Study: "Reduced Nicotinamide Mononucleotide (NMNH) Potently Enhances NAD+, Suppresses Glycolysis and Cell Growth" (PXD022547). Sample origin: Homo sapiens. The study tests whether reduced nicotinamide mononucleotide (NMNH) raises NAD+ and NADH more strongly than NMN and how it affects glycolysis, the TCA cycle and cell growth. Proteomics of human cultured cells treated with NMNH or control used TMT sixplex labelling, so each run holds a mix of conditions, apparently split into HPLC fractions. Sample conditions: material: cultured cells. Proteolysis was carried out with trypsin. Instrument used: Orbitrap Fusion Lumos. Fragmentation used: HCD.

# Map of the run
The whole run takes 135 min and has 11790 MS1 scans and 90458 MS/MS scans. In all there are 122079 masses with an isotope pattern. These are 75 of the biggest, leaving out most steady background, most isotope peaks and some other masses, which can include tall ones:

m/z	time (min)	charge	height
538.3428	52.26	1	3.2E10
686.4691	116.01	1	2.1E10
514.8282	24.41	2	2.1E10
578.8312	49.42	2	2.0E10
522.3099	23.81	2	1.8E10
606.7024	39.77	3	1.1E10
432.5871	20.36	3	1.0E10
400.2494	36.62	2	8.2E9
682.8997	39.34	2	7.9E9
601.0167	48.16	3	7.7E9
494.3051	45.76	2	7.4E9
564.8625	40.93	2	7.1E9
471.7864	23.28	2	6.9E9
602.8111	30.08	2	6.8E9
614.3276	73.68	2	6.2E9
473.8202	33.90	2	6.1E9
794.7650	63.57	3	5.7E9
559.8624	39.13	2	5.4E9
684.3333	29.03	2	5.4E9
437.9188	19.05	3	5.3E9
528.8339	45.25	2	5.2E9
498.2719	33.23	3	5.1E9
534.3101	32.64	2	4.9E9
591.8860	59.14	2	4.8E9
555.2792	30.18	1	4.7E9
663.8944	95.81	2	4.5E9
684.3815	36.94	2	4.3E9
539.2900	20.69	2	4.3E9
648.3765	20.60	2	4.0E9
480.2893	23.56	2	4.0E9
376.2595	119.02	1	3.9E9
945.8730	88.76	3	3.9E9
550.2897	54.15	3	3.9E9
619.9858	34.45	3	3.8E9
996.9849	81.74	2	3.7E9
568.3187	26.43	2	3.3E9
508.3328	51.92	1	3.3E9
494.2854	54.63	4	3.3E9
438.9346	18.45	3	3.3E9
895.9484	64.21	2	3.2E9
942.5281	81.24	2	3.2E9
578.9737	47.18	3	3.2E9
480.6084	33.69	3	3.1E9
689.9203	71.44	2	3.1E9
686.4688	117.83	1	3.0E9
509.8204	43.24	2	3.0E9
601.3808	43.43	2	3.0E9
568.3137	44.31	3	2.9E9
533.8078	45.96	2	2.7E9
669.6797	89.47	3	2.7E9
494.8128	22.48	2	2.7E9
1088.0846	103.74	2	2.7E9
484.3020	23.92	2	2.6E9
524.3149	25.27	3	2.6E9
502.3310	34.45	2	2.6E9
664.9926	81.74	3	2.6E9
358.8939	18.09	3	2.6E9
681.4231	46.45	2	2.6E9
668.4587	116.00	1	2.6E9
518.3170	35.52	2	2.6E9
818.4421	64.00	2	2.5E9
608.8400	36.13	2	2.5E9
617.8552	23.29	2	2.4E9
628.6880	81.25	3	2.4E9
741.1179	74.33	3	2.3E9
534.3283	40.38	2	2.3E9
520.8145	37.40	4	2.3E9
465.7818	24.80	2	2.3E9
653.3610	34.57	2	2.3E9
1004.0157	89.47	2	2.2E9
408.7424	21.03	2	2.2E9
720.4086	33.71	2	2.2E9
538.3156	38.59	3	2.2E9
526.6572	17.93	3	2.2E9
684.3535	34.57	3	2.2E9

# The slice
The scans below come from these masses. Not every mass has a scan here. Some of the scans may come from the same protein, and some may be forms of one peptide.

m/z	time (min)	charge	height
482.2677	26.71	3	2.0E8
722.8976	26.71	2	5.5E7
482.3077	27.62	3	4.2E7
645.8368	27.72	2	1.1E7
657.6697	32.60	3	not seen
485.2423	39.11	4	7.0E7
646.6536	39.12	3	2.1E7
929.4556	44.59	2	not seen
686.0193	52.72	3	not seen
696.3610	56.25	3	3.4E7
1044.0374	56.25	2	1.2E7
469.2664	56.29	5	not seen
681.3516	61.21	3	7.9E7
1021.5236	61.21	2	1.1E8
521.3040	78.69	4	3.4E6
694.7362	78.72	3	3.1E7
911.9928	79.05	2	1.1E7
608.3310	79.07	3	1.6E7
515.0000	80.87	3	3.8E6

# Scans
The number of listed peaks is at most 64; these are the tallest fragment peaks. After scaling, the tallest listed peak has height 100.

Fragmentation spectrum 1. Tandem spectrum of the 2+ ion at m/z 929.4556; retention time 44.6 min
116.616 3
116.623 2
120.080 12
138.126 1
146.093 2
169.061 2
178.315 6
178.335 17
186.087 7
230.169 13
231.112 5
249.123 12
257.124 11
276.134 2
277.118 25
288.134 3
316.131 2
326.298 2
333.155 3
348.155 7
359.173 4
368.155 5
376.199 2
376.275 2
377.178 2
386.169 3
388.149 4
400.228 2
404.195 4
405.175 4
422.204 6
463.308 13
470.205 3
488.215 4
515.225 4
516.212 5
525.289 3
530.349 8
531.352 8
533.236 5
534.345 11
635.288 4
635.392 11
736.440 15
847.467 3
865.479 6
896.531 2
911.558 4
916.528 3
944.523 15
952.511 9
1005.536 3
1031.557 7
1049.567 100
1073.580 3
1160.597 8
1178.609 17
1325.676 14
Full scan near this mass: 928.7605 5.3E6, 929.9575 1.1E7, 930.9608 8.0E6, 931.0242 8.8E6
Peptide call: FEAGQFEPSETTAK(+229.16)S [high, 99%]
Source protein: Cytochrome c oxidase assembly factor 6 homolog (COA6, Q5JTJ3)
Fragment ions:
116.616 3 ?
116.623 2 ?
120.080 12 imm(F)
138.126 1 ?
146.093 2 ?
169.061 2 ?
178.315 6 ?
178.335 17 ?
186.087 7 internal GQ
230.169 13 whole tag
231.112 5 ?
249.123 12 a2
257.124 11 internal AGQ
276.134 2 internal QF
277.118 25 b2
288.134 3 ?
316.131 2 ?
326.298 2 ?
333.155 3 internal GQF
348.155 7 b3
359.173 4 ?
368.155 5 ?
376.199 2 ?
376.275 2 ?
377.178 2 ?
386.169 3 internal EAGQ
388.149 4 ?
400.228 2 ?
404.195 4 internal AGQF
405.175 4 b4
422.204 6 ?
463.308 13 y2
470.205 3 ?
488.215 4 ?
515.225 4 b5-H2O
516.212 5 b5-NH3
525.289 3 y8²⁺
530.349 8 internal TAK(+229.16)
531.352 8 ?
533.236 5 b5
534.345 11 y3
635.288 4 ?
635.392 11 y4
736.440 15 y5
847.467 3 y6-H2O
865.479 6 y6
896.531 2 ?
911.558 4 ?
916.528 3 ?
944.523 15 ?
952.511 9 y7
1005.536 3 ?
1031.557 7 y8-H2O
1049.567 100 y8
1073.580 3 ?
1160.597 8 y9-H2O
1178.609 17 y9
1325.676 14 y10

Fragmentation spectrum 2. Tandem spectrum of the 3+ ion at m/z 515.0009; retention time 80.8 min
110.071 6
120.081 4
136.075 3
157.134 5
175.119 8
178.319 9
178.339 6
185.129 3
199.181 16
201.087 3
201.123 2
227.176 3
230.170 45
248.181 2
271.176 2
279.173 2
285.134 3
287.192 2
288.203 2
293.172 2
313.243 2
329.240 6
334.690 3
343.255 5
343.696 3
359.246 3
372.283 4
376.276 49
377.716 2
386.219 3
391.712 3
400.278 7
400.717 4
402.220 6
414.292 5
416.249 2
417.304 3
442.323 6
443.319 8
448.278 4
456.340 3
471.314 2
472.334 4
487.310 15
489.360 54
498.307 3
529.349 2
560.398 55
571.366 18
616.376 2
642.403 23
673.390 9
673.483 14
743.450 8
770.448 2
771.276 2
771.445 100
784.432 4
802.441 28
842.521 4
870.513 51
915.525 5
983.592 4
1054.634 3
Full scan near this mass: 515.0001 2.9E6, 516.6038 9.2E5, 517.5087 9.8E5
Peptide call: (+229.16)-VLEAEVLALK(+229.16) [high, 99%]
Source protein: Merlin (NF2, P35240)
Fragment ions:
110.071 6 ?
120.081 4 ?
136.075 3 ?
157.134 5 internal LA-CO
175.119 8 ?
178.319 9 ?
178.339 6 ?
185.129 3 internal LA
199.181 16 ?
201.087 3 internal EA
201.123 2 ?
227.176 3 ?
230.170 45 whole tag
248.181 2 ?
271.176 2 ?
279.173 2 ?
285.134 3 ?
287.192 2 ?
288.203 2 ?
293.172 2 ?
313.243 2 ?
329.240 6 b1
334.690 3 ?
343.255 5 ?
343.696 3 ?
359.246 3 y1-NH3
372.283 4 ?
376.276 49 y1
377.716 2 ?
386.219 3 ?
391.712 3 ?
400.278 7 ?
400.717 4 ?
402.220 6 ?
414.292 5 ?
416.249 2 ?
417.304 3 ?
442.323 6 b2
443.319 8 ?
448.278 4 ?
456.340 3 ?
471.314 2 ?
472.334 4 y2-NH3
487.310 15 ?
489.360 54 y2
498.307 3 ?
529.349 2 ?
560.398 55 y3
571.366 18 b3
616.376 2 ?
642.403 23 b4
673.390 9 ?
673.483 14 y4
743.450 8 a5
770.448 2 ?
771.276 2 ?
771.445 100 b5
784.432 4 ?
802.441 28 ?
842.521 4 a6
870.513 51 b6
915.525 5 ?
983.592 4 b7
1054.634 3 b8

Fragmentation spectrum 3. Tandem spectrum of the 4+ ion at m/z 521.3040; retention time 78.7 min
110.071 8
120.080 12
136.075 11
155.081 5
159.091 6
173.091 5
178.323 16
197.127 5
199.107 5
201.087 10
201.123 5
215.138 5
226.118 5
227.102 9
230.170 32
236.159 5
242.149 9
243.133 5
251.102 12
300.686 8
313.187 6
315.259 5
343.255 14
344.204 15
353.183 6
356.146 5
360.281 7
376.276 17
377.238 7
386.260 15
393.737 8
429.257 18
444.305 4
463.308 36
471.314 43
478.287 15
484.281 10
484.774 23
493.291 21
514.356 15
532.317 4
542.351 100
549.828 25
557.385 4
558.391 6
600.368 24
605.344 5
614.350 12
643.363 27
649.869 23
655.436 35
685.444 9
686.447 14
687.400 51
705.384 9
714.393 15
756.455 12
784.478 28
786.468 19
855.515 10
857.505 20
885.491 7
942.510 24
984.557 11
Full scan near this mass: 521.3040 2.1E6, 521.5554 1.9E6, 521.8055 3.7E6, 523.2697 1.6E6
Peptide call: (+229.16)-IQALEAELQAVSHSK(+229.16) [high, 99%]
Source protein: Golgin subfamily A member 3 (GOLGA3, Q08378)
Fragment ions:
110.071 8 imm(H)
120.080 12 ?
136.075 11 ?
155.081 5 ?
159.091 6 ?
173.091 5 internal EA-CO
178.323 16 ?
197.127 5 ?
199.107 5 ?
201.087 10 internal EA
201.123 5 ?
215.138 5 internal LE-CO
226.118 5 ?
227.102 9 ?
230.170 32 whole tag
236.159 5 ?
242.149 9 internal LQ
243.133 5 internal LE
251.102 12 ?
300.686 8 y3²⁺
313.187 6 internal QAL
315.259 5 a1
343.255 14 b1
344.204 15 y4²⁺
353.183 6 ?
356.146 5 ?
360.281 7 ?
376.276 17 y1
377.238 7 ?
386.260 15 ?
393.737 8 y5²⁺
429.257 18 y6²⁺
444.305 4 ?
463.308 36 y2
471.314 43 b2
478.287 15 ?
484.281 10 y7-H2O²⁺
484.774 23 y7-NH3²⁺
493.291 21 ?
514.356 15 a3
532.317 4 ?
542.351 100 b3
549.828 25 y8²⁺
557.385 4 ?
558.391 6 ?
600.368 24 y3
605.344 5 y9-H2O²⁺
614.350 12 y9²⁺
643.363 27 ?
649.869 23 y10²⁺
655.436 35 b4
685.444 9 ?
686.447 14 ?
687.400 51 y4
705.384 9 y11-H2O²⁺
714.393 15 y11²⁺
756.455 12 ?
784.478 28 b5
786.468 19 y5
855.515 10 b6
857.505 20 y6
885.491 7 ?
942.510 24 ?
984.557 11 b7

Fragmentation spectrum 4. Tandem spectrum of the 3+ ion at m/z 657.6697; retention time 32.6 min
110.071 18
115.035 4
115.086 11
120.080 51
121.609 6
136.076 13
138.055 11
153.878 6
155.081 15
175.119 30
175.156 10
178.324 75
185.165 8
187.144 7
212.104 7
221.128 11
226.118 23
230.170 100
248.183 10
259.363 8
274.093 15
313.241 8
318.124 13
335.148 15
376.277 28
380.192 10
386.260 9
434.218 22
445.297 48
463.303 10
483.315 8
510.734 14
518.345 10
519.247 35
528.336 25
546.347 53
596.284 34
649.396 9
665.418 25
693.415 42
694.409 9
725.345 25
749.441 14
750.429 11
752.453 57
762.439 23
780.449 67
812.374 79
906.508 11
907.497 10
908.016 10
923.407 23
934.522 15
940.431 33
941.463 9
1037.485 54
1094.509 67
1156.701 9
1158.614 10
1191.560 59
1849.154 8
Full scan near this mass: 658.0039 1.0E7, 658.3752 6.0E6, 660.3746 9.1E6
Peptide call: SK(+229.16)TFSPGPQSQYVC(+57.02)R [high, 99%]
Source protein: Protein KIBRA (WWC1, Q8IX03)
Fragment ions:
110.071 18 ?
115.035 4 ?
115.086 11 ?
120.080 51 imm(F)
121.609 6 ?
136.076 13 imm(Y)
138.055 11 ?
153.878 6 ?
155.081 15 internal PG
175.119 30 y1
175.156 10 ?
178.324 75 ?
185.165 8 ?
187.144 7 ?
212.104 7 ?
221.128 11 ?
226.118 23 internal PQ
230.170 100 whole tag
248.183 10 ?
259.363 8 ?
274.093 15 ?
313.241 8 ?
318.124 13 y2-NH3
335.148 15 y2
376.277 28 ?
380.192 10 internal PGPQ
386.260 9 ?
434.218 22 y3
445.297 48 b2
463.303 10 ?
483.315 8 ?
510.734 14 y8-NH3²⁺
518.345 10 ?
519.247 35 y8²⁺
528.336 25 b3-H2O
546.347 53 b3
596.284 34 y10²⁺
649.396 9 ?
665.418 25 a4
693.415 42 b4
694.409 9 ?
725.345 25 y5
749.441 14 ?
750.429 11 ?
752.453 57 a5
762.439 23 b5-H2O
780.449 67 b5
812.374 79 y6
906.508 11 ?
907.497 10 ?
908.016 10 ?
923.407 23 y7-NH3
934.522 15 b7
940.431 33 y7
941.463 9 ?
1037.485 54 y8
1094.509 67 y9
1156.701 9 ?
1158.614 10 ?
1191.560 59 y10
1849.154 8 ?

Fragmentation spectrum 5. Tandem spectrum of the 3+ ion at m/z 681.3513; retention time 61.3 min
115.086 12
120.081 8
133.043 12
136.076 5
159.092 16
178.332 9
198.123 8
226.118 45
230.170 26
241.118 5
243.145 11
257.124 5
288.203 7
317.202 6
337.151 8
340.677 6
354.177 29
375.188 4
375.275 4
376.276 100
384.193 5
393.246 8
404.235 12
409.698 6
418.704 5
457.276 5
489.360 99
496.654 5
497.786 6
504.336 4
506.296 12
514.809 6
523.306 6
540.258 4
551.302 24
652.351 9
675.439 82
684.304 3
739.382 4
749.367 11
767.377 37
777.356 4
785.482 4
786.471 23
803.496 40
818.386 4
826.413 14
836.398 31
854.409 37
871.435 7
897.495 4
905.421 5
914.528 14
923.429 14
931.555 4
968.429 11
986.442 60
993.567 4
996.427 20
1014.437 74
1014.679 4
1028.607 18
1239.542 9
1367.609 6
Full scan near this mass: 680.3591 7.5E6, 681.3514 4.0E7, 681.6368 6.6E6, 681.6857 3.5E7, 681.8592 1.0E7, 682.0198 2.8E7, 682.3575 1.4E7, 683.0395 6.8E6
Peptide call: (+229.16)-SSFESSC(+57.02)PQQWIK(+229.16) [high, 99%]
Source protein: Cytochrome c oxidase assembly factor 6 homolog (COA6, Q5JTJ3)
Fragment ions:
115.086 12 ?
120.081 8 imm(F)
133.043 12 imm(C(cam))
136.076 5 ?
159.092 16 imm(W)
178.332 9 ?
198.123 8 internal PQ-CO
226.118 45 internal PQ
230.170 26 whole tag
241.118 5 ?
243.145 11 ?
257.124 5 internal QQ
288.203 7 ?
317.202 6 b1
337.151 8 ?
340.677 6 ?
354.177 29 internal PQQ
375.188 4 ?
375.275 4 ?
376.276 100 y1
384.193 5 ?
393.246 8 ?
404.235 12 b2
409.698 6 ?
418.704 5 ?
457.276 5 ?
489.360 99 y2
496.654 5 ?
497.786 6 ?
504.336 4 ?
506.296 12 y6-NH3²⁺
514.809 6 y6²⁺
523.306 6 a3
540.258 4 internal PQQW
551.302 24 b3
652.351 9 ?
675.439 82 y3
684.304 3 ?
739.382 4 a5
749.367 11 b5-H2O
767.377 37 b5
777.356 4 ?
785.482 4 y4-H2O
786.471 23 y4-NH3
803.496 40 y4
818.386 4 ?
826.413 14 a6
836.398 31 b6-H2O
854.409 37 b6
871.435 7 ?
897.495 4 ?
905.421 5 ?
914.528 14 y5-NH3
923.429 14 ?
931.555 4 y5
968.429 11 ?
986.442 60 a7
993.567 4 ?
996.427 20 b7-H2O
1014.437 74 b7
1014.679 4 ?
1028.607 18 y6
1239.542 9 b9
1367.609 6 b10

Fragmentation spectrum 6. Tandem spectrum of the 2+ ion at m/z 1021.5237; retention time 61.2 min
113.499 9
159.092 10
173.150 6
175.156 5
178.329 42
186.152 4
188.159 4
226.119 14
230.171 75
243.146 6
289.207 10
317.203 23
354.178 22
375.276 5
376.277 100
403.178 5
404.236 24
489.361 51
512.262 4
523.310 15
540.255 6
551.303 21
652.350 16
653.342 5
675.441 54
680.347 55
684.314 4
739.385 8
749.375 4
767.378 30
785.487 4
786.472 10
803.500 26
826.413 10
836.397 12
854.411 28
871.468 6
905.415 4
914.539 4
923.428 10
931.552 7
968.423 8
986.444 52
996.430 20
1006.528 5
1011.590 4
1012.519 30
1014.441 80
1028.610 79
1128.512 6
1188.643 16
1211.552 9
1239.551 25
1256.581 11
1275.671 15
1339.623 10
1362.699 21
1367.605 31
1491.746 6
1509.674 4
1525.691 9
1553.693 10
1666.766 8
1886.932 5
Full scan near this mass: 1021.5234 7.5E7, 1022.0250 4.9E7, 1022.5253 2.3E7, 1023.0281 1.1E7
The same neutral mass as scan 5, in a different charge state and at about the same time. Recurring here: that scan's b9, b10, y1, y2, y3, y4, y5 and y6.
Peptide call: (+229.16)-SSFESSC(+57.02)PQQWIK(+229.16) [high, 99%]
Source protein: Cytochrome c oxidase assembly factor 6 homolog (COA6, Q5JTJ3)
Fragment ions:
113.499 9 ?
159.092 10 imm(W)
173.150 6 ?
175.156 5 ?
178.329 42 ?
186.152 4 ?
188.159 4 ?
226.119 14 internal PQ
230.171 75 whole tag
243.146 6 ?
289.207 10 a1
317.203 23 b1
354.178 22 internal PQQ
375.276 5 ?
376.277 100 y1
403.178 5 ?
404.236 24 b2
489.361 51 y2
512.262 4 ?
523.310 15 a3
540.255 6 internal PQQW
551.303 21 b3
652.350 16 a4
653.342 5 internal PQQWI
675.441 54 y3
680.347 55 b4
684.314 4 ?
739.385 8 a5
749.375 4 b5-H2O
767.378 30 b5
785.487 4 y4-H2O
786.472 10 y4-NH3
803.500 26 y4
826.413 10 a6
836.397 12 b6-H2O
854.411 28 b6
871.468 6 ?
905.415 4 ?
914.539 4 y5-NH3
923.428 10 ?
931.552 7 y5
968.423 8 ?
986.444 52 a7
996.430 20 b7-H2O
1006.528 5 ?
1011.590 4 y6-NH3
1012.519 30 precursor-H2O²⁺
1014.441 80 b7
1028.610 79 y6
1128.512 6 ?
1188.643 16 y7
1211.552 9 a9
1239.551 25 b9
1256.581 11 ?
1275.671 15 y8
1339.623 10 a10
1362.699 21 y9
1367.605 31 b10
1491.746 6 y10
1509.674 4 ?
1525.691 9 a11
1553.693 10 b11
1666.766 8 b12
1886.932 5 ?

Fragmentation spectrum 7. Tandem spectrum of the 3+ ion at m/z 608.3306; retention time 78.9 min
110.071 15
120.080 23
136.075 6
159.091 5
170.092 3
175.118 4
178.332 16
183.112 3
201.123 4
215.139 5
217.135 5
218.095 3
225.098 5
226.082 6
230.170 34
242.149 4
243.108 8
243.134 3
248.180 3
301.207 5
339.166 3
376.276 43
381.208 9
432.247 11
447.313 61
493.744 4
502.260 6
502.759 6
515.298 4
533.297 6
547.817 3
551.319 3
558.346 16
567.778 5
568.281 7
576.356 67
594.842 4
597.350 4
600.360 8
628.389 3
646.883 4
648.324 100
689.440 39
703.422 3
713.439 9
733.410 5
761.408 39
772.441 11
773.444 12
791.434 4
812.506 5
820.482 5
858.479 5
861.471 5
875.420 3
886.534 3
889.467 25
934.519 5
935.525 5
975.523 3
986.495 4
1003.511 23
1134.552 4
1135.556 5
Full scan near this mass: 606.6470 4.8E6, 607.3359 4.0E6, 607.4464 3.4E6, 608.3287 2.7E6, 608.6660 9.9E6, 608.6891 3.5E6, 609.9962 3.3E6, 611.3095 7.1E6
Peptide call: (+229.16)-AMTDLQNMLEAK(+229.16) [high, 99%]
Source protein: Golgin subfamily A member 3 (GOLGA3, Q08378)
Fragment ions:
110.071 15 ?
120.080 23 ?
136.075 6 ?
159.091 5 ?
170.092 3 ?
175.118 4 ?
178.332 16 ?
183.112 3 ?
201.123 4 ?
215.139 5 internal LE-CO
217.135 5 ?
218.095 3 ?
225.098 5 ?
226.082 6 ?
230.170 34 whole tag
242.149 4 internal LQ
243.108 8 internal QN
243.134 3 internal LE
248.180 3 ?
301.207 5 b1
339.166 3 ?
376.276 43 y1
381.208 9 ?
432.247 11 b2
447.313 61 y2
493.744 4 ?
502.260 6 ?
502.759 6 ?
515.298 4 ?
533.297 6 b3
547.817 3 ?
551.319 3 ?
558.346 16 y3-H2O
567.778 5 ?
568.281 7 ?
576.356 67 y3
594.842 4 ?
597.350 4 ?
600.360 8 ?
628.389 3 ?
646.883 4 ?
648.324 100 b4
689.440 39 y4
703.422 3 ?
713.439 9 ?
733.410 5 a5
761.408 39 b5
772.441 11 ?
773.444 12 ?
791.434 4 ?
812.506 5 ?
820.482 5 y5
858.479 5 ?
861.471 5 a6
875.420 3 ?
886.534 3 ?
889.467 25 b6
934.519 5 y6
935.525 5 y6+i
975.523 3 ?
986.495 4 ?
1003.511 23 b7
1134.552 4 b8
1135.556 5 b8+i

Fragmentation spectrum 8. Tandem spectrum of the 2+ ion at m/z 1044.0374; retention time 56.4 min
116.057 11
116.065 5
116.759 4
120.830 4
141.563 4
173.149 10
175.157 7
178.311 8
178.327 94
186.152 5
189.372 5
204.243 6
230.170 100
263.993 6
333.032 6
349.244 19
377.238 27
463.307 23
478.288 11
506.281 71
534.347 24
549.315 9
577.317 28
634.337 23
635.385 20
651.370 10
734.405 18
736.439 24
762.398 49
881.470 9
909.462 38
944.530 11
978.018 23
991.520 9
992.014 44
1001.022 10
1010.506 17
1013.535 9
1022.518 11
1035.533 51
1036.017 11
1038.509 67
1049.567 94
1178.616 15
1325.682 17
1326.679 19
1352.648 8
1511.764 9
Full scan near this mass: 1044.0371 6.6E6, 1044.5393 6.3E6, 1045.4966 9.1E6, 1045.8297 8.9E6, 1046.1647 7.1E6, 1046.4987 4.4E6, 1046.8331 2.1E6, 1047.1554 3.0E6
Compared with scan 1, this peptide measures about 229.16 Da heavier. Shared peaks include that scan's y2, y3, y5, y8, y9 and y10. Shifted by that mass: scan 1's b2 to 506.281, b3 to 577.317, b4 to 634.337, b5 to 762.398.
Peptide call: (+229.16)-FEAGQFEPSETTAK(+229.16)S [high, 99%]
Source protein: Cytochrome c oxidase assembly factor 6 homolog (COA6, Q5JTJ3)
Fragment ions:
116.057 11 ?
116.065 5 ?
116.759 4 ?
120.830 4 ?
141.563 4 ?
173.149 10 ?
175.157 7 ?
178.311 8 ?
178.327 94 ?
186.152 5 ?
189.372 5 ?
204.243 6 ?
230.170 100 whole tag
263.993 6 ?
333.032 6 ?
349.244 19 a1
377.238 27 b1
463.307 23 y2
478.288 11 a2
506.281 71 b2
534.347 24 y3
549.315 9 ?
577.317 28 b3
634.337 23 b4
635.385 20 ?
651.370 10 ?
734.405 18 a5
736.439 24 y5
762.398 49 b5
881.470 9 a6
909.462 38 b6
944.530 11 ?
978.018 23 ?
991.520 9 b14²⁺
992.014 44 ?
1001.022 10 ?
1010.506 17 ?
1013.535 9 ?
1022.518 11 ?
1035.533 51 precursor-NH3²⁺
1036.017 11 ?
1038.509 67 b7
1049.567 94 y8
1178.616 15 y9
1325.682 17 y10
1326.679 19 y10+i
1352.648 8 ?
1511.764 9 ?

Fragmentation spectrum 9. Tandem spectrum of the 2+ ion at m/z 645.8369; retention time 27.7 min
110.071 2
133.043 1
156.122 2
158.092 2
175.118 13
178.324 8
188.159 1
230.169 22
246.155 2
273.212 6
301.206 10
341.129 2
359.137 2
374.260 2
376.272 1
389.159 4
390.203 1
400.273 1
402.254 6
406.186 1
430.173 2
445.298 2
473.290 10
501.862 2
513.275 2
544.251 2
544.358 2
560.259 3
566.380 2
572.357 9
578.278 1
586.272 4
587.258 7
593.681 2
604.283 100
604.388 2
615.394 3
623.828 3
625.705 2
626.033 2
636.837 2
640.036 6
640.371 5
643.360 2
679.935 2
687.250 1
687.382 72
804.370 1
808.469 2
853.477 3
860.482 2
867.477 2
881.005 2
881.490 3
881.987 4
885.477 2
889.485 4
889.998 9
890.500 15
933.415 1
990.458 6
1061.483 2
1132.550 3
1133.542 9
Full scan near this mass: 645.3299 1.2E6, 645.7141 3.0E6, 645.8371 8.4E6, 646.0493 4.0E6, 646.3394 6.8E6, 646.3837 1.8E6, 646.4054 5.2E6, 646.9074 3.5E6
Peptide call: (+229.16)-ATAVDPTC(+57.02)AR [high, 99%]
Source protein: Polyisoprenoid diphosphate/phosphate phosphohydrolase PLPP6 (PLPP6, Q8IY26)
Fragment ions:
110.071 2 ?
133.043 1 imm(C(cam))
156.122 2 ?
158.092 2 y1-NH3
175.118 13 y1
178.324 8 ?
188.159 1 ?
230.169 22 whole tag
246.155 2 y2
273.212 6 a1
301.206 10 b1
341.129 2 internal PTC(+57.02)-H2O
359.137 2 internal PTC(+57.02)
374.260 2 a2
376.272 1 ?
389.159 4 y3-NH3
390.203 1 ?
400.273 1 ?
402.254 6 b2
406.186 1 y3
430.173 2 internal PTC(+57.02)A
445.298 2 a3
473.290 10 b3
501.862 2 ?
513.275 2 ?
544.251 2 ?
544.358 2 ?
560.259 3 ?
566.380 2 ?
572.357 9 b4
578.278 1 ?
586.272 4 y5-H2O
587.258 7 y5-NH3
593.681 2 ?
604.283 100 y5
604.388 2 ?
615.394 3 ?
623.828 3 ?
625.705 2 ?
626.033 2 ?
636.837 2 precursor-H2O²⁺
640.036 6 ?
640.371 5 ?
643.360 2 ?
679.935 2 ?
687.250 1 ?
687.382 72 b5
804.370 1 ?
808.469 2 ?
853.477 3 ?
860.482 2 ?
867.477 2 b7-H2O
881.005 2 ?
881.490 3 ?
881.987 4 ?
885.477 2 b7
889.485 4 ?
889.998 9 ?
890.500 15 ?
933.415 1 ?
990.458 6 y9
1061.483 2 ?
1132.550 3 ?
1133.542 9 ?

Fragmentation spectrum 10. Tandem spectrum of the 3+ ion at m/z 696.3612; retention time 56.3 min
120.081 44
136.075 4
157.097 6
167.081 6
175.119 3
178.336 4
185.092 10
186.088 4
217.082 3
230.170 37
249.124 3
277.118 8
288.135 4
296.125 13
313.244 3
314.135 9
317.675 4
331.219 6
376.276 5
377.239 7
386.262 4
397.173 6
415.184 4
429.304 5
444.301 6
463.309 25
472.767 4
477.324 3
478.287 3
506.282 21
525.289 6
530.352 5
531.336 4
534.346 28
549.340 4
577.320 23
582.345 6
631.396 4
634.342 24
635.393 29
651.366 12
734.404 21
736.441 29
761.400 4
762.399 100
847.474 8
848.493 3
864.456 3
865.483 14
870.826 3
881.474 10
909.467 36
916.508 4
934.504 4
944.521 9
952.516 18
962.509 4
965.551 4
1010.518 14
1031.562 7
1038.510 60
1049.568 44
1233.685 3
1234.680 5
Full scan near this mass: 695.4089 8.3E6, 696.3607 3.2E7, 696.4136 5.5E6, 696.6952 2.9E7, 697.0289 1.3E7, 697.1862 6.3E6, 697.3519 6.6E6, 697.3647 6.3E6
Same neutral mass as scan 8, in a different charge state and at about the same time. Recurring here: that scan's b4, b5, b6, b7, y2, y3, y5 and y8.
Peptide call: (+229.16)-FEAGQFEPSETTAK(+229.16)S [high, 99%]
Source protein: Cytochrome c oxidase assembly factor 6 homolog (COA6, Q5JTJ3)
Fragment ions:
120.081 44 imm(F)
136.075 4 ?
157.097 6 internal PS-CO
167.081 6 internal PS-H2O
175.119 3 ?
178.336 4 ?
185.092 10 internal PS
186.088 4 internal GQ
217.082 3 internal SE
230.170 37 whole tag
249.124 3 internal FE-CO
277.118 8 internal FE
288.135 4 ?
296.125 13 internal EPS-H2O
313.244 3 ?
314.135 9 internal EPS
317.675 4 ?
331.219 6 ?
376.276 5 ?
377.239 7 b1
386.262 4 ?
397.173 6 ?
415.184 4 internal PSET
429.304 5 internal AK(+229.16)
444.301 6 ?
463.309 25 y2
472.767 4 ?
477.324 3 ?
478.287 3 a2
506.282 21 b2
525.289 6 y8²⁺
530.352 5 internal TAK(+229.16)
531.336 4 ?
534.346 28 y3
549.340 4 ?
577.320 23 b3
582.345 6 ?
631.396 4 internal TTAK(+229.16)
634.342 24 b4
635.393 29 y4
651.366 12 ?
734.404 21 a5
736.441 29 y5
761.400 4 ?
762.399 100 b5
847.474 8 y6-H2O
848.493 3 ?
864.456 3 ?
865.483 14 y6
870.826 3 ?
881.474 10 a6
909.467 36 b6
916.508 4 ?
934.504 4 y7-H2O
944.521 9 ?
952.516 18 y7
962.509 4 ?
965.551 4 ?
1010.518 14 a7
1031.562 7 y8-H2O
1038.510 60 b7
1049.568 44 y8
1233.685 3 ?
1234.680 5 ?

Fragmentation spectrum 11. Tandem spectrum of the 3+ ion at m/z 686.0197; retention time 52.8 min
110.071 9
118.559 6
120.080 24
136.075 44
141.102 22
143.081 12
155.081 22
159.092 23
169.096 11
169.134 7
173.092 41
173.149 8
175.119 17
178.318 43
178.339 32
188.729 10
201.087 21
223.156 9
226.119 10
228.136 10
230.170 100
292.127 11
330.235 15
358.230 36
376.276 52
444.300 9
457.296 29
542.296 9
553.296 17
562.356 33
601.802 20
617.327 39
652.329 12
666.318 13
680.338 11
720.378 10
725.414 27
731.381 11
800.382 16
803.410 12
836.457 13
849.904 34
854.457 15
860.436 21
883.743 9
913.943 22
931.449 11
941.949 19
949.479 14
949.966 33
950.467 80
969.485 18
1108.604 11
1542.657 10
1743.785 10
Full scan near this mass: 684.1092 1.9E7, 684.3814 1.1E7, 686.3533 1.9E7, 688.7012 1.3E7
Peptide call: (+229.16)-QVC(+57.02)WGARDEYWK(+229.16) [high, 99%]
Source protein: Cytochrome c oxidase assembly factor 6 homolog (COA6, Q5JTJ3)
Fragment ions:
110.071 9 ?
118.559 6 ?
120.080 24 ?
136.075 44 imm(Y)
141.102 22 ?
143.081 12 ?
155.081 22 ?
159.092 23 imm(W)
169.096 11 ?
169.134 7 ?
173.092 41 ?
173.149 8 ?
175.119 17 ?
178.318 43 ?
178.339 32 ?
188.729 10 ?
201.087 21 ?
223.156 9 ?
226.119 10 ?
228.136 10 ?
230.170 100 whole tag
292.127 11 ?
330.235 15 a1
358.230 36 b1
376.276 52 y1
444.300 9 ?
457.296 29 b2
542.296 9 ?
553.296 17 ?
562.356 33 y2
601.802 20 b8²⁺
617.327 39 b3
652.329 12 ?
666.318 13 b9²⁺
680.338 11 precursor-NH3³⁺
720.378 10 y9²⁺
725.414 27 y3
731.381 11 ?
800.382 16 y10²⁺
803.410 12 b4
836.457 13 y4-H2O
849.904 34 y11²⁺
854.457 15 y4
860.436 21 b5
883.743 9 ?
913.943 22 ?
931.449 11 b6
941.949 19 ?
949.479 14 ?
949.966 33 ?
950.467 80 ?
969.485 18 y5
1108.604 11 ?
1542.657 10 ?
1743.785 10 ?

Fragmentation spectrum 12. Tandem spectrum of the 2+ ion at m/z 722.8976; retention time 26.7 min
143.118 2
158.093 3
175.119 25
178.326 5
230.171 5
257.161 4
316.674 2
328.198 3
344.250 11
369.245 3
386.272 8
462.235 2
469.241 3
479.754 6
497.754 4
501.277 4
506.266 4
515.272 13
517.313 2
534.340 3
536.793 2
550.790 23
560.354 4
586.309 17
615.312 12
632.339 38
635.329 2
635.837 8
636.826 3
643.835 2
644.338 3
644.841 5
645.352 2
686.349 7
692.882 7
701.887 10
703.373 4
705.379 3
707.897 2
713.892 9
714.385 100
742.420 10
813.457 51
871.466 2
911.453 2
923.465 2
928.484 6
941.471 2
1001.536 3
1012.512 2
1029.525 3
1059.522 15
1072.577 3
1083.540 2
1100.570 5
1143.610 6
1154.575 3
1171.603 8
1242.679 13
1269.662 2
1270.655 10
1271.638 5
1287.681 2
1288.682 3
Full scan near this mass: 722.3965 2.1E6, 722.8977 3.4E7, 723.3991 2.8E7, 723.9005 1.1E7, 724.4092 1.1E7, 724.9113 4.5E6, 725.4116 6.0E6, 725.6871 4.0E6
Peptide call: (+229.16)-RMDAPASAAAVR [high, 99%]
Source protein: Aflatoxin B1 aldehyde reductase member 2 (AKR7A2, O43488)
Fragment ions:
143.118 2 ?
158.093 3 y1-NH3
175.119 25 y1
178.326 5 ?
230.171 5 whole tag
257.161 4 y2-NH3
316.674 2 ?
328.198 3 y3-NH3
344.250 11 ?
369.245 3 ?
386.272 8 b1
462.235 2 ?
469.241 3 internal PASAAA
479.754 6 b7²⁺
497.754 4 ?
501.277 4 ?
506.266 4 b8-H2O²⁺
515.272 13 b8²⁺
517.313 2 b2
534.340 3 ?
536.793 2 ?
550.790 23 b9²⁺
560.354 4 ?
586.309 17 b10²⁺
615.312 12 b3-NH3
632.339 38 b3
635.329 2 ?
635.837 8 b11²⁺
636.826 3 ?
643.835 2 ?
644.338 3 ?
644.841 5 ?
645.352 2 ?
686.349 7 b4-NH3
692.882 7 ?
701.887 10 ?
703.373 4 b4
705.379 3 ?
707.897 2 ?
713.892 9 precursor-H2O²⁺
714.385 100 precursor-NH3²⁺
742.420 10 y8
813.457 51 y9
871.466 2 b6
911.453 2 y10-NH3
923.465 2 ?
928.484 6 y10
941.471 2 b7-NH3
1001.536 3 a8
1012.512 2 b8-NH3
1029.525 3 b8
1059.522 15 y11
1072.577 3 a9
1083.540 2 b9-NH3
1100.570 5 b9
1143.610 6 a10
1154.575 3 b10-NH3
1171.603 8 b10
1242.679 13 ?
1269.662 2 ?
1270.655 10 ?
1271.638 5 ?
1287.681 2 ?
1288.682 3 ?

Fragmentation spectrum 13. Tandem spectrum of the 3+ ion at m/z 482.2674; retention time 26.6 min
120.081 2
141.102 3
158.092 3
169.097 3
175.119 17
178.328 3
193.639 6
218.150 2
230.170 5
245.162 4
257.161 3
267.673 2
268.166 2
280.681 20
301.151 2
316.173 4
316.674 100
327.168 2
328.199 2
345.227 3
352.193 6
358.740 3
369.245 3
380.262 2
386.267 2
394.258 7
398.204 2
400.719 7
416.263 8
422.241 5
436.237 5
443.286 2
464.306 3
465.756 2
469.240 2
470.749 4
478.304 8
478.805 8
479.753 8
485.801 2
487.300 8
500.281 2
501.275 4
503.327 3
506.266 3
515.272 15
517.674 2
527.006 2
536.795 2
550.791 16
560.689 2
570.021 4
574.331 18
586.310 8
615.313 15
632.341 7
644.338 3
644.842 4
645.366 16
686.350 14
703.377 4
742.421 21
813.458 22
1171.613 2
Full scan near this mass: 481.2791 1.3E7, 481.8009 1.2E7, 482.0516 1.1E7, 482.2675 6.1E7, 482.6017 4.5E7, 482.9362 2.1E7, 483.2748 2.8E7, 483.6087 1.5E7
The same neutral mass as scan 12, in a different charge state and at about the same time. The peaks in common include scan 12's b7²⁺, b8²⁺, b9²⁺, b10, b10²⁺, y1, y8 and y9.
Peptide call: (+229.16)-RMDAPASAAAVR [high, 99%]
Source protein: Aflatoxin B1 aldehyde reductase member 2 (AKR7A2, O43488)
Fragment ions:
120.081 2 ?
141.102 3 internal AP-CO
158.092 3 y1-NH3
169.097 3 internal AP
175.119 17 y1
178.328 3 ?
193.639 6 b1²⁺
218.150 2 ?
230.170 5 whole tag
245.162 4 ?
257.161 3 y2-NH3
267.673 2 ?
268.166 2 ?
280.681 20 ?
301.151 2 internal ASAA
316.173 4 ?
316.674 100 b3²⁺
327.168 2 internal APAS
328.199 2 y3-NH3
345.227 3 y3
352.193 6 b4²⁺
358.740 3 ?
369.245 3 ?
380.262 2 ?
386.267 2 ?
394.258 7 ?
398.204 2 internal PASAA
400.719 7 b5²⁺
416.263 8 y4
422.241 5 ?
436.237 5 b6²⁺
443.286 2 ?
464.306 3 ?
465.756 2 ?
469.240 2 internal PASAAA
470.749 4 b7-H2O²⁺
478.304 8 ?
478.805 8 ?
479.753 8 b7²⁺
485.801 2 ?
487.300 8 y5
500.281 2 b2-NH3
501.275 4 ?
503.327 3 ?
506.266 3 b8-H2O²⁺
515.272 15 b8²⁺
517.674 2 ?
527.006 2 ?
536.795 2 ?
550.791 16 b9²⁺
560.689 2 ?
570.021 4 ?
574.331 18 y6
586.310 8 b10²⁺
615.313 15 b3-NH3
632.341 7 b3
644.338 3 ?
644.842 4 ?
645.366 16 y7
686.350 14 b4-NH3
703.377 4 b4
742.421 21 y8
813.458 22 y9
1171.613 2 b10

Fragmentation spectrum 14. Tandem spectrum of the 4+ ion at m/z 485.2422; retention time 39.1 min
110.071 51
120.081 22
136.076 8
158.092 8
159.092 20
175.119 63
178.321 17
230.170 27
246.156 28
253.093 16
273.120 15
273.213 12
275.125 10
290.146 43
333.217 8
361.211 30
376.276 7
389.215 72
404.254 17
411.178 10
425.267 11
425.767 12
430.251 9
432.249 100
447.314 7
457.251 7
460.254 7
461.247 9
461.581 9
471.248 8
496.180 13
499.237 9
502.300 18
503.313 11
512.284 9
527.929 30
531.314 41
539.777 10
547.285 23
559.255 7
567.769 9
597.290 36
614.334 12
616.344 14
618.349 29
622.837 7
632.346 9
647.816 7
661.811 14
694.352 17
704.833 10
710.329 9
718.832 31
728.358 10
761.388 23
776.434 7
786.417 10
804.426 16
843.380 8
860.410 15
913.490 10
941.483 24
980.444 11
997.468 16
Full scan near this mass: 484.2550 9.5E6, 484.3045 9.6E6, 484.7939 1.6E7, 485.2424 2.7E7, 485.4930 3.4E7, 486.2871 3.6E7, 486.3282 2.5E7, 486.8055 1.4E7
Peptide call: (+229.16)-MAVSWHHDENLVDR [high, 99%]
Source protein: Alpha-ketoglutarate-dependent dioxygenase FTO (FTO, Q9C0B1)
Fragment ions:
110.071 51 imm(H)
120.081 22 ?
136.076 8 ?
158.092 8 y1-NH3
159.092 20 imm(W)
175.119 63 y1
178.321 17 ?
230.170 27 whole tag
246.156 28 ?
253.093 16 internal HD
273.120 15 y2-NH3
273.213 12 ?
275.125 10 internal HH
290.146 43 y2
333.217 8 a1
361.211 30 b1
376.276 7 ?
389.215 72 y3
404.254 17 a2
411.178 10 internal SWH
425.267 11 ?
425.767 12 ?
430.251 9 ?
432.249 100 b2
447.314 7 ?
457.251 7 ?
460.254 7 ?
461.247 9 ?
461.581 9 ?
471.248 8 b6²⁺
496.180 13 internal HDEN
499.237 9 y8²⁺
502.300 18 y4
503.313 11 ?
512.284 9 ?
527.929 30 ?
531.314 41 b3
539.777 10 b7²⁺
547.285 23 ?
559.255 7 y9-NH3²⁺
567.769 9 y9²⁺
597.290 36 b8²⁺
614.334 12 ?
616.344 14 y5
618.349 29 b4
622.837 7 ?
632.346 9 ?
647.816 7 ?
661.811 14 b9²⁺
694.352 17 ?
704.833 10 ?
710.329 9 ?
718.832 31 b10²⁺
728.358 10 y6-NH3
761.388 23 ?
776.434 7 a5
786.417 10 b5-H2O
804.426 16 b5
843.380 8 y7-NH3
860.410 15 y7
913.490 10 a6
941.483 24 b6
980.444 11 y8-NH3
997.468 16 y8

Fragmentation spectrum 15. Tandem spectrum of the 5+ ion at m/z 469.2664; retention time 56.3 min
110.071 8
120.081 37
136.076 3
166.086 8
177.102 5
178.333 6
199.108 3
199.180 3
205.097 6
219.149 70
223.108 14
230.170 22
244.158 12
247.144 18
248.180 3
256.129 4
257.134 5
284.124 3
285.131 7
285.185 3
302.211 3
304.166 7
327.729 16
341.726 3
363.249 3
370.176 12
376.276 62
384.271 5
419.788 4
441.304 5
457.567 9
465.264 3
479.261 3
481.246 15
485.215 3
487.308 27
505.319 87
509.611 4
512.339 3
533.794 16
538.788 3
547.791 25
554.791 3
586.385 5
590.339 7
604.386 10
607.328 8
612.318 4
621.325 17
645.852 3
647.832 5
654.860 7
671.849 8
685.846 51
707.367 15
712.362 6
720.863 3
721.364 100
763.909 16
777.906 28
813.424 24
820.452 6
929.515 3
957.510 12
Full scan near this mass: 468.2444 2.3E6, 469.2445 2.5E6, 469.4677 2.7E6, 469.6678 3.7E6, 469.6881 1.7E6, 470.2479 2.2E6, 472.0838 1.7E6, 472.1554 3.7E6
Peptide call: FWK(+229.16)EHHFEAIALVEK(+229.16) [high, 99%]
Source protein: Aflatoxin B1 aldehyde reductase member 2 (AKR7A2, O43488)
Fragment ions:
110.071 8 imm(H)
120.081 37 imm(F)
136.076 3 ?
166.086 8 ?
177.102 5 ?
178.333 6 ?
199.108 3 ?
199.180 3 ?
205.097 6 ?
219.149 70 ?
223.108 14 ?
230.170 22 whole tag
244.158 12 y2-H2O²⁺
247.144 18 ?
248.180 3 ?
256.129 4 ?
257.134 5 ?
284.124 3 ?
285.131 7 ?
285.185 3 ?
302.211 3 ?
304.166 7 ?
327.729 16 ?
341.726 3 ?
363.249 3 ?
370.176 12 ?
376.276 62 y1
384.271 5 ?
419.788 4 ?
441.304 5 ?
457.567 9 b8³⁺
465.264 3 ?
479.261 3 b5²⁺
481.246 15 b9³⁺
485.215 3 internal HFEA
487.308 27 y2-H2O
505.319 87 y2
509.611 4 ?
512.339 3 ?
533.794 16 ?
538.788 3 b6-H2O²⁺
547.791 25 b6²⁺
554.791 3 ?
586.385 5 ?
590.339 7 ?
604.386 10 y3
607.328 8 ?
612.318 4 b7-H2O²⁺
621.325 17 b7²⁺
645.852 3 ?
647.832 5 ?
654.860 7 ?
671.849 8 ?
685.846 51 b8²⁺
707.367 15 ?
712.362 6 b9-H2O²⁺
720.863 3 ?
721.364 100 b9²⁺
763.909 16 ?
777.906 28 b10²⁺
813.424 24 b11²⁺
820.452 6 b4
929.515 3 a5
957.510 12 b5

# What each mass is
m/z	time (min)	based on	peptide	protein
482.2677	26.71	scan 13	(+229.16)-RMDAPASAAAVR	AKR7A2
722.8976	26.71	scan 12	(+229.16)-RMDAPASAAAVR	AKR7A2
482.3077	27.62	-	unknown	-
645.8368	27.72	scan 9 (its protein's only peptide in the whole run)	(+229.16)-ATAVDPTC(+57.02)AR	PLPP6 (rests on one peptide)
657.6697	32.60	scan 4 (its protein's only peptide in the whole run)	SK(+229.16)TFSPGPQSQYVC(+57.02)R	WWC1 (rests on one peptide)
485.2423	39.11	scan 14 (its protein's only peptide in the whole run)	(+229.16)-MAVSWHHDENLVDR	FTO (rests on one peptide)
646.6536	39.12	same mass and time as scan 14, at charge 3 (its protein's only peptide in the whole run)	(+229.16)-MAVSWHHDENLVDR	FTO (rests on one peptide)
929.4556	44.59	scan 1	FEAGQFEPSETTAK(+229.16)S	COA6
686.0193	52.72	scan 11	(+229.16)-QVC(+57.02)WGARDEYWK(+229.16)	COA6
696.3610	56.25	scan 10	(+229.16)-FEAGQFEPSETTAK(+229.16)S	COA6
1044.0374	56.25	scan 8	(+229.16)-FEAGQFEPSETTAK(+229.16)S	COA6
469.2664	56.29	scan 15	FWK(+229.16)EHHFEAIALVEK(+229.16)	AKR7A2
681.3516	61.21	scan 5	(+229.16)-SSFESSC(+57.02)PQQWIK(+229.16)	COA6
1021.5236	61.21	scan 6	(+229.16)-SSFESSC(+57.02)PQQWIK(+229.16)	COA6
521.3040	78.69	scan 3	(+229.16)-IQALEAELQAVSHSK(+229.16)	GOLGA3
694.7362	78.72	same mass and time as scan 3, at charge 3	(+229.16)-IQALEAELQAVSHSK(+229.16)	GOLGA3
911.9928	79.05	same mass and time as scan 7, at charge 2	(+229.16)-AMTDLQNMLEAK(+229.16)	GOLGA3
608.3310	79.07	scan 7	(+229.16)-AMTDLQNMLEAK(+229.16)	GOLGA3
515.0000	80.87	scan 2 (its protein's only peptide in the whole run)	(+229.16)-VLEAEVLALK(+229.16)	NF2 (rests on one peptide)

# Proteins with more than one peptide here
- Scans 1, 5, 6, 8, 10 and 11: 3 peptides of Cytochrome c oxidase assembly factor 6 homolog (COA6, Q5JTJ3). These scans cover residues 56-67, 84-96 and 111-125 of its 125 residues.
- Scans 3 and 7: 2 peptides of Golgin subfamily A member 3 (GOLGA3, Q08378). These scans cover residues 483-494 and 1044-1058 of its 1498 residues.
- Scans 12, 13 and 15: 2 peptides of Aflatoxin B1 aldehyde reductase member 2 (AKR7A2, O43488). These scans cover residues 50-61 and 264-278 of its 359 residues.